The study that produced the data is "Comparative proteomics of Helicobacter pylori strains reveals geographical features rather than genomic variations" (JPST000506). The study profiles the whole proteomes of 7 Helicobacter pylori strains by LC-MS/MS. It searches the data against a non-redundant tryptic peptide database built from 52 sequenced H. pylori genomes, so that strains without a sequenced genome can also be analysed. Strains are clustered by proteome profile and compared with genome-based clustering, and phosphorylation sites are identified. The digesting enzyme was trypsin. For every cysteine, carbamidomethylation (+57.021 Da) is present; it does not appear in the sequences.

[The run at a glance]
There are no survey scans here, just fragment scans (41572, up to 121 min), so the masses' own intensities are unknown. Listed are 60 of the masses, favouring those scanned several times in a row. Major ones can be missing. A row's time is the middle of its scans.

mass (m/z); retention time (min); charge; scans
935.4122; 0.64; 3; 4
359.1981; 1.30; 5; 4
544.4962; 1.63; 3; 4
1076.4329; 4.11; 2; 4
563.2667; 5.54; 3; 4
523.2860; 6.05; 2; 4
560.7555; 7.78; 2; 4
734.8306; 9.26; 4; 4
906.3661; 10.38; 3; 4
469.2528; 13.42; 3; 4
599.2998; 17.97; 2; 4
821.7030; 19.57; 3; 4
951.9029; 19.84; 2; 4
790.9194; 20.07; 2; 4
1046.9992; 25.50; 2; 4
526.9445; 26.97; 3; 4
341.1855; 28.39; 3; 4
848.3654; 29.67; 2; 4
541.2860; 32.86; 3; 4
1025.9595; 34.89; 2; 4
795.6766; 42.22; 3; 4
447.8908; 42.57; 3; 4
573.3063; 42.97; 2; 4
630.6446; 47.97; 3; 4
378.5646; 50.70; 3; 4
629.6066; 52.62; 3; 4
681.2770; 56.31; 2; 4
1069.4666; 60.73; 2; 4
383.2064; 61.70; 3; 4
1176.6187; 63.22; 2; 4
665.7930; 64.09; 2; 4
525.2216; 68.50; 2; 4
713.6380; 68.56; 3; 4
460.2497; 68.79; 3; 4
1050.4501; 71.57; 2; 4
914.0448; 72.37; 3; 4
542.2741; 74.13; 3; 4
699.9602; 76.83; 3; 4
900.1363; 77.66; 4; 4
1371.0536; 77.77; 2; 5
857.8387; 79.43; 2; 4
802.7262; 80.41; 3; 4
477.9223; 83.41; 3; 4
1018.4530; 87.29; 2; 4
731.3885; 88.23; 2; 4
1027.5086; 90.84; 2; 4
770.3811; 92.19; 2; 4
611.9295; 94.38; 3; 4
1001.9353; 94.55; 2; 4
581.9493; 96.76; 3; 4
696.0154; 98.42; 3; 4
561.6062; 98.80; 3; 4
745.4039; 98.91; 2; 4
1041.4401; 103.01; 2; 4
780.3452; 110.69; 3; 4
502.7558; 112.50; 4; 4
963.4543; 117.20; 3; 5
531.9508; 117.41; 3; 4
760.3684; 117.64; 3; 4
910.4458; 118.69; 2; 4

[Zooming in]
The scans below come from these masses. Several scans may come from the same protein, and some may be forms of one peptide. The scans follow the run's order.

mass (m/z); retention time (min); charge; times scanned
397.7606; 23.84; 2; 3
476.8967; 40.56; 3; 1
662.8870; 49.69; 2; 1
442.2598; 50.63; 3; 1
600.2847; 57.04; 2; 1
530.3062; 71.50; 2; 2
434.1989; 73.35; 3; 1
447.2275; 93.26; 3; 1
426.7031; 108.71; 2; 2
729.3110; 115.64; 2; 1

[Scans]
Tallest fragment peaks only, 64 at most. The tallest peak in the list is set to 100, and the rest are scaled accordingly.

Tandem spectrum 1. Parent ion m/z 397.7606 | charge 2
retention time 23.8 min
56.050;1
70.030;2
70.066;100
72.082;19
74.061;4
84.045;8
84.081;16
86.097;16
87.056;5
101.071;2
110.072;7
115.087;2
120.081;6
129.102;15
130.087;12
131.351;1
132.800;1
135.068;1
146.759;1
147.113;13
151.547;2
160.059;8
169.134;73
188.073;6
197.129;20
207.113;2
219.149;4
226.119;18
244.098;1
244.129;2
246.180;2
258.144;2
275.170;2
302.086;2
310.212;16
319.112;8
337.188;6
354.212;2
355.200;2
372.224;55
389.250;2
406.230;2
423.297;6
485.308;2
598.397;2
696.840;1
Identified fragments: 147.113 (y1 +K), 275.170 (y2 +Q), 372.224 (y3 +P), 485.308 (y4 +L), 598.397 (y5 +L), 197.129 (b2 +PV), 310.212 (b3 +L), 423.297 (b4 +L), 129.102 (y1-H2O), 130.087 (y1-NH3), 258.144 (y2-NH3), 354.212 (y3-H2O), 355.200 (y3-NH3), 169.134 (a2), 389.250 (precursor-NH3 2+), 226.119 (internal PQ), 70.066 (imm. P), 72.082 (imm. V), 84.045 (imm. Q-NH3), 84.081 (imm. K-NH3), 86.097 (imm. L/I), 101.071 (imm. Q)
Peptide: PVLLPQK (very strong)

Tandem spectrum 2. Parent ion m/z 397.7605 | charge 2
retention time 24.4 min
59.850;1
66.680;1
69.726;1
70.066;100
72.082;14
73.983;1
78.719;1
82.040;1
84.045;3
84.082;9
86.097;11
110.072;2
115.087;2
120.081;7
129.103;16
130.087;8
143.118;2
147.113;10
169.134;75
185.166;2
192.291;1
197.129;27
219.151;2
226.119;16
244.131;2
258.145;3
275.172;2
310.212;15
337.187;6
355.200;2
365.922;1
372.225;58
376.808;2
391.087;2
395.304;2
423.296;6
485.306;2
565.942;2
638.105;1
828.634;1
Same precursor as scan 1. Shared peaks include scan 1's b2, b3, b4, y1, y2, y3 and y4.
Identified fragments: 147.113 (y1 +K), 275.172 (y2 +Q), 372.225 (y3 +P), 485.306 (y4 +L), 197.129 (b2 +PV), 310.212 (b3 +L), 423.296 (b4 +L), 129.103 (y1-H2O), 130.087 (y1-NH3), 258.145 (y2-NH3), 355.200 (y3-NH3), 169.134 (a2), 395.304 (a4), 226.119 (internal PQ), 70.066 (imm. P), 72.082 (imm. V), 84.045 (imm. Q-NH3), 84.082 (imm. K-NH3), 86.097 (imm. L/I)
Peptide: PVLLPQK (very strong)

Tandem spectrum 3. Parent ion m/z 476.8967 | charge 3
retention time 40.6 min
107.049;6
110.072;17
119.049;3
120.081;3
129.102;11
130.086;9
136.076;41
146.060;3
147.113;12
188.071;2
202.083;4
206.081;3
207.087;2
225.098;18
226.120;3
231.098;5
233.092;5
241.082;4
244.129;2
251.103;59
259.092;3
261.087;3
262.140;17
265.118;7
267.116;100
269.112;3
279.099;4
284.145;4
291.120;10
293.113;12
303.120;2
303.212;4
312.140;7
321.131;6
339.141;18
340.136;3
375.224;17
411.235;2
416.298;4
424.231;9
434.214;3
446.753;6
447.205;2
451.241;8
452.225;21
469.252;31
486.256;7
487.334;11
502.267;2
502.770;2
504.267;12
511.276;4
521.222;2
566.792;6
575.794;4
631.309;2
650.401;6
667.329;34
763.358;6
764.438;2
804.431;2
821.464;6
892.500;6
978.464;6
Identified fragments: 147.113 (y1 +K), 303.212 (y2 +R), 416.298 (y3 +I), 487.334 (y4 +A), 650.401 (y5 +Y), 764.438 (y6 +N), 821.464 (y7 +G), 411.235 (y7 2+), 892.500 (y8 +A), 446.753 (y8 2+), 511.276 (y9 2+ +E), 575.794 (y10 2+ +E), 279.099 (b2 +DY), 129.102 (y1-H2O), 130.086 (y1-NH3), 804.431 (y7-NH3), 502.267 (y9-H2O 2+), 502.770 (y9-NH3 2+), 566.792 (y10-H2O 2+), 261.087 (b2-H2O), 251.103 (a2), 136.076 (imm. Y)
Peptide: DYEEAGNYAIRK (very strong)

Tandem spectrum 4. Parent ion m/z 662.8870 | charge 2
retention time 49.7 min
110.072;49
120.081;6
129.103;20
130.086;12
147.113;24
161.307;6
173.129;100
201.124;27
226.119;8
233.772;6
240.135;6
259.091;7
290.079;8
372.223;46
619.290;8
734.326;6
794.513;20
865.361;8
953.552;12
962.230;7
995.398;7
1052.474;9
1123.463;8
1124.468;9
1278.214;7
Compared with scan 1, the neutral mass is about 530.25 Da heavier. Shared peaks include scan 1's y1 and y3. Moved by the same mass: that scan's b4 to 953.552 (b8 here).
Identified fragments: 147.113 (y1 +K), 372.223 (y3 +PQ), 794.513 (y7), 953.552 (b8), 129.103 (y1-H2O), 130.086 (y1-NH3)
Peptide: LCEKPVLLPQK (strong)

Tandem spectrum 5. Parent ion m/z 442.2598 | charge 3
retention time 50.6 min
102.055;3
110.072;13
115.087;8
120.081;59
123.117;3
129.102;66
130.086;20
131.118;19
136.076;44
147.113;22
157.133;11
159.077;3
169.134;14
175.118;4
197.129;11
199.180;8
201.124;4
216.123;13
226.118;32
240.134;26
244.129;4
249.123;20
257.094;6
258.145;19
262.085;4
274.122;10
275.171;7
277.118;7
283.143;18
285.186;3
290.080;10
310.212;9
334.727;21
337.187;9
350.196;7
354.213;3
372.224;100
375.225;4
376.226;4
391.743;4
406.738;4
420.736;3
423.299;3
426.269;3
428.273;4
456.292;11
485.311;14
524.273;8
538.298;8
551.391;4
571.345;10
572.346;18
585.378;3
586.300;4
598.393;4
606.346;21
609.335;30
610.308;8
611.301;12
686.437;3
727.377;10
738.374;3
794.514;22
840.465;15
Same neutral mass as scan 4, in a different charge state. The peaks in common include scan 4's y1, y3 and y7.
Identified fragments: 147.113 (y1 +K), 275.171 (y2 +Q), 372.224 (y3 +P), 485.311 (y4 +L), 598.393 (y5 +L), 794.514 (y7 +PV), 606.346 (y10 2+ +CEK), 274.122 (b2 +LC), 727.377 (b6), 840.465 (b7 +L), 420.736 (b7 2+), 129.102 (y1-H2O), 130.086 (y1-NH3), 258.145 (y2-NH3), 354.213 (y3-H2O), 310.212 (internal PVL), 423.299 (internal PVLL), 102.055 (imm. E)
Peptide: LCEKPVLLPQK (very strong)

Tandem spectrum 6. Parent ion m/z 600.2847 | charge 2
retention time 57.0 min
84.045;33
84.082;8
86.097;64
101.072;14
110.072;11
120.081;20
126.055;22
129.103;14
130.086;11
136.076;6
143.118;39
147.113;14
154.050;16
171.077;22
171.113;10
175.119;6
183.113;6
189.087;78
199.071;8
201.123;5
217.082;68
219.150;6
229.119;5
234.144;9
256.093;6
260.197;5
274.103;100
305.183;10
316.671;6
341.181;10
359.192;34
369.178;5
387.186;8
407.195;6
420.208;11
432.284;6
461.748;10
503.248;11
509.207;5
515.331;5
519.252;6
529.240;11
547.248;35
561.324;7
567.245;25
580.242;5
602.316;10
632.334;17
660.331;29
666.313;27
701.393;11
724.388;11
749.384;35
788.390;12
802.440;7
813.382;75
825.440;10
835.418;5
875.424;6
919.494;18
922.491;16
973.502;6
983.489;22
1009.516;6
Identified fragments: 147.113 (y1 +K), 234.144 (y2 +S), 305.183 (y3 +A), 420.208 (y4 +D), 567.245 (y5 +M[Oxidation]), 666.313 (y6 +V), 813.382 (y7 +F), 407.195 (y7 2+), 983.489 (y9 +GI), 217.082 (b2 +SE), 274.103 (b3 +G), 387.186 (b4 +I), 129.103 (y1-H2O), 130.086 (y1-NH3), 503.248 (y5-CH4SO), 602.316 (y6-CH4SO), 749.384 (y7-CH4SO), 919.494 (y9-CH4SO), 199.071 (b2-H2O), 256.093 (b3-H2O), 369.178 (b4-H2O), 189.087 (a2), 359.192 (a4), 143.118 (internal GI-CO), 171.113 (internal GI), 509.207 (internal FVM[Oxidation]D), 84.045 (imm. E-H2O), 84.082 (imm. K-NH3), 86.097 (imm. L/I), 120.081 (imm. F)
Peptide: SEGIFVM[Oxidation]DASK (very strong)
Further peaks fit a co-eluting peptide: TRDSSIQSPTYETALK, charge 3, m/z 599.64; its peaks: 260.197 (y2), 432.284 (y4), 547.248 (b5), 561.324 (y5), 660.331 (b6), 724.388 (y6), 788.390 (b7), 825.440 (y7), 875.424 (b8), 922.491 (y8), 1009.516 (y9)

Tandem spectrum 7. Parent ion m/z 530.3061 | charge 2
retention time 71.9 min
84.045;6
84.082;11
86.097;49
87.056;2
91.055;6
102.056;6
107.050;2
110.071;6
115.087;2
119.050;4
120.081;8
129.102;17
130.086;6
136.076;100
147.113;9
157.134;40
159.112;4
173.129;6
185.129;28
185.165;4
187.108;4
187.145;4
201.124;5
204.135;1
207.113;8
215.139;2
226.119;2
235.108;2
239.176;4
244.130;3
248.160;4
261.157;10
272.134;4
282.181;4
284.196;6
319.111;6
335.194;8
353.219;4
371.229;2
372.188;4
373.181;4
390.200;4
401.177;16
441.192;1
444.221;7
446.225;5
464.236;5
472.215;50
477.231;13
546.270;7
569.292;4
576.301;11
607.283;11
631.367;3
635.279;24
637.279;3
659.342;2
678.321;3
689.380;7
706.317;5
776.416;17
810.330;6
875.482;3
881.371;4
Identified fragments: 147.113 (y1 +K), 261.157 (y2 +N), 390.200 (y3 +E), 477.231 (y4 +S), 576.301 (y5 +V), 689.380 (y6 +I), 776.416 (y7 +S), 875.482 (y8 +V), 185.129 (b2 +AL), 284.196 (b3 +V), 371.229 (b4 +S), 129.102 (y1-H2O), 130.086 (y1-NH3), 244.130 (y2-NH3), 372.188 (y3-H2O), 353.219 (b4-H2O), 157.134 (a2), 84.045 (imm. E-H2O), 84.082 (imm. K-NH3), 86.097 (imm. L/I), 87.056 (imm. N), 102.056 (imm. E)
Peptide: ALVSIVSENK (very strong)

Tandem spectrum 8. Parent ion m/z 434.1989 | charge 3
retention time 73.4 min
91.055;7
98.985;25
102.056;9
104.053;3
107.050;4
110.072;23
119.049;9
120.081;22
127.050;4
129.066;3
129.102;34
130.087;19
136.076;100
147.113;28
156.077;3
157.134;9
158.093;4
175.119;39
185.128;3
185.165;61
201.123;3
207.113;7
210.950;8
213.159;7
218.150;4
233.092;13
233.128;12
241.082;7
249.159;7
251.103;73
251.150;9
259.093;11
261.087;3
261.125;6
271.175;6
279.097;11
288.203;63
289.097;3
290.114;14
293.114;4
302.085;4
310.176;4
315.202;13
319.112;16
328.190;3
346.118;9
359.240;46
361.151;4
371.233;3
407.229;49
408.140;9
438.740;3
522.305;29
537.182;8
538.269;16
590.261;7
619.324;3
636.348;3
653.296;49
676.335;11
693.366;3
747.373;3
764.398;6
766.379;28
Compared with scan 3, the neutral mass is about 128.09 Da lighter. Shared peaks include that scan's b2. Shifted by that mass: scan 3's y2 to 175.119 (y1 here), y3 to 288.203 (y2 here), y4 to 359.240 (y3 here), y5 to 522.305 (y4 here), y6 to 636.348 (y5 here).
Identified fragments: 175.119 (y1 +R), 288.203 (y2 +I), 359.240 (y3 +A), 522.305 (y4 +Y), 636.348 (y5 +N), 693.366 (y6 +G), 764.398 (y7 +A), 279.097 (b2 +DY), 408.140 (b3 +E), 537.182 (b4 +E), 158.093 (y1-NH3), 271.175 (y2-NH3), 619.324 (y5-NH3), 676.335 (y6-NH3), 747.373 (y7-NH3), 261.087 (b2-H2O), 251.103 (a2), 129.066 (internal AG), 157.134 (internal AI-CO), 185.128 (internal AI), 241.082 (internal EE-H2O), 259.093 (internal EE), 293.114 (internal YE), 102.056 (imm. E), 136.076 (imm. Y)
Peptide: DYEEAGNYAIR (very strong)
Further peaks fit a co-eluting peptide: VLDMPYK, charge 2, m/z 433.23; its peaks: 147.113 (y1), 213.159 (b2), 310.176 (y2), 407.229 (y3), 538.269 (y4), 653.296 (y5), 766.379 (y6)

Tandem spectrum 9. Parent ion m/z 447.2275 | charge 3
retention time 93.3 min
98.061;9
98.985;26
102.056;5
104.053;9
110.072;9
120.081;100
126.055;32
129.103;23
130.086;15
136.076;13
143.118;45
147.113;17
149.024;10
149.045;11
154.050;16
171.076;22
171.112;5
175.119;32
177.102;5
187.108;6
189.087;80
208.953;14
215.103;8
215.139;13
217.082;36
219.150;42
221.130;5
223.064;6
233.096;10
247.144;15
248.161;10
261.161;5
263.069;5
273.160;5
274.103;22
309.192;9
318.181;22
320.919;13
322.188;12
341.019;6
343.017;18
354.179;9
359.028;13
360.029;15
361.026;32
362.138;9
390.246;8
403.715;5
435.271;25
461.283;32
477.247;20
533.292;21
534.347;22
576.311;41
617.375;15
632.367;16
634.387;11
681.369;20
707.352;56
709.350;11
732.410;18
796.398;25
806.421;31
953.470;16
Compared with scan 6, this peptide measures about 140.11 Da heavier. The peaks in common include scan 6's b2 and b3. Shifted by that mass, divided by the ion's charge: that scan's y5 to 707.352 (y6 here), y6 to 806.421 (y7 here), y7 2+ to 477.247 (y8 2+ here).
Identified fragments: 175.119 (y1 +R), 390.246 (y3 +SK), 461.283 (y4 +A), 576.311 (y5 +D), 707.352 (y6 +M), 354.179 (y6 2+), 806.421 (y7 +V), 403.715 (y7 2+), 477.247 (y8 2+ +F), 217.082 (b2 +SE), 274.103 (b3 +G), 189.087 (a2), 143.118 (internal GI-CO), 171.112 (internal GI), 219.150 (internal FV-CO), 247.144 (internal FV), 261.161 (internal IF), 318.181 (internal GIF), 102.056 (imm. E), 104.053 (imm. M), 120.081 (imm. F)
Peptide: SEGIFVMDASKR (very strong)

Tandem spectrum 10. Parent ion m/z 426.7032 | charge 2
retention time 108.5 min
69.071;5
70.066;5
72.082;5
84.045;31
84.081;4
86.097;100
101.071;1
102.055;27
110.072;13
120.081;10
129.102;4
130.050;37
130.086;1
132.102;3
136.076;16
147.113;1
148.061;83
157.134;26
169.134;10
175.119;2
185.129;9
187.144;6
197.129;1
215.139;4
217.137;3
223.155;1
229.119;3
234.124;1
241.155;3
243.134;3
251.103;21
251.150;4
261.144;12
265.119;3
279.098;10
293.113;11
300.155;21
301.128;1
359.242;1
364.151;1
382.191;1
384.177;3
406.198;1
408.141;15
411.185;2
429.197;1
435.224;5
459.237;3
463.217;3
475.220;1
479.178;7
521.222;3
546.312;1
Identified fragments: 148.061 (y1 +E), 261.144 (y2 +I), 185.129 (b2 +AL), 300.155 (b3 +D), 463.217 (b4 +Y), 130.050 (y1-H2O), 243.134 (y2-H2O), 157.134 (a2), 435.224 (a4), 229.119 (internal LD), 251.103 (internal DY-CO), 265.119 (internal YE-CO), 279.098 (internal DY), 293.113 (internal YE), 406.198 (internal YEI), 408.141 (internal DYE), 521.222 (internal LDYE), 84.045 (imm. E-H2O), 86.097 (imm. L/I), 102.055 (imm. E), 136.076 (imm. Y)
Peptide: ALDYEIE (strong)

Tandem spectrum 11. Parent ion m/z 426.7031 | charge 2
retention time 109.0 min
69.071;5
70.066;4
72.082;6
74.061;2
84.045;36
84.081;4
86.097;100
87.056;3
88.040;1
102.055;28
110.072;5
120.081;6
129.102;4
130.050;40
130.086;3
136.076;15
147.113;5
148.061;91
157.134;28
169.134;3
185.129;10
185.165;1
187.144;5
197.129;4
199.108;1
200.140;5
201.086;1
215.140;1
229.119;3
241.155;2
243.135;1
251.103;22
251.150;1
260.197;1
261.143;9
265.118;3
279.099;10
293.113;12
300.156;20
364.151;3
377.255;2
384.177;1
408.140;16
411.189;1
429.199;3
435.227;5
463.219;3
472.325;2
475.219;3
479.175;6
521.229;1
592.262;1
The same precursor as scan 10. The peaks in common include that scan's b2, b3, b4, y1 and y2.
Identified fragments: 148.061 (y1 +E), 261.143 (y2 +I), 185.129 (b2 +AL), 300.156 (b3 +D), 463.219 (b4 +Y), 592.262 (b5 +E), 130.050 (y1-H2O), 243.135 (y2-H2O), 157.134 (a2), 435.227 (a4), 229.119 (internal LD), 251.103 (internal DY-CO), 265.118 (internal YE-CO), 279.099 (internal DY), 293.113 (internal YE), 408.140 (internal DYE), 84.045 (imm. E-H2O), 86.097 (imm. L/I), 88.040 (imm. D), 102.055 (imm. E), 136.076 (imm. Y)
Peptide: ALDYEIE (strong)

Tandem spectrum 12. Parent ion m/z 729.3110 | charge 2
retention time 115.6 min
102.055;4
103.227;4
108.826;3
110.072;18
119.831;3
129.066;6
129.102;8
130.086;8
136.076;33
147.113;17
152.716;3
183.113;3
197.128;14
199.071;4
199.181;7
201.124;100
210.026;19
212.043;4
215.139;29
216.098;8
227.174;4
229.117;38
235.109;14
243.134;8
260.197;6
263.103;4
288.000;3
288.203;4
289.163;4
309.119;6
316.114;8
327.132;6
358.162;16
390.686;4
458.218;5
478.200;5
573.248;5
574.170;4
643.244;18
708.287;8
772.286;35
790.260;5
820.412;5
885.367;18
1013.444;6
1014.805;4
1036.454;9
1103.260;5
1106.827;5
Identified fragments: 147.113 (y1 +K), 643.244 (y5), 772.286 (y6 +E), 885.367 (y7 +I), 1013.444 (y8 +Q), 229.117 (b2 +DL), 358.162 (b3 +E), 573.248 (b5 +SQ), 129.102 (y1-H2O), 130.086 (y1-NH3), 708.287 (y6-CH4SO), 201.124 (a2), 215.139 (internal LE-CO), 216.098 (internal SQ), 243.134 (internal LE), 102.055 (imm. E)
Peptide: DLESQIESM[Oxidation]M[Oxidation]DK (very strong)

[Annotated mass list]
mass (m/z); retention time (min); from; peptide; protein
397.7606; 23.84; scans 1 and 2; PVLLPQK; M48 family peptidase (A0A438RYT1)
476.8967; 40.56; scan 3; DYEEAGNYAIRK; M48 family peptidase (A0A438RYT1)
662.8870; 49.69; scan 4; LCEKPVLLPQK; M48 family peptidase (A0A438RYT1)
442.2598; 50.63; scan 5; LCEKPVLLPQK; M48 family peptidase (A0A438RYT1)
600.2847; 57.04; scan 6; SEGIFVM[Oxidation]DASK; M48 family peptidase (A0A438RYT1)
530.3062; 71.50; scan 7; ALVSIVSENK; M48 family peptidase (A0A438RYT1)
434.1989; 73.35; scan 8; DYEEAGNYAIR; M48 family peptidase (A0A438RYT1)
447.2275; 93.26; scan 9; SEGIFVMDASKR; M48 family peptidase (A0A438RYT1)
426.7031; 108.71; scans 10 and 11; ALDYEIE; M48 family peptidase (A0A438RYT1)
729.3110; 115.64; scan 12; DLESQIESM[Oxidation]M[Oxidation]DK; M48 family peptidase (A0A438RYT1)

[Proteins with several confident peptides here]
- Scans 1, 2, 3, 4, 5, 6, 7, 8, 9, 10, 11 and 12: 9 peptides of M48 family peptidase (ECC12_06080, A0A438RYT1). These scans cover residues 37-59, 208-219, 224-235, 367-376 and 401-407 of its 407 residues.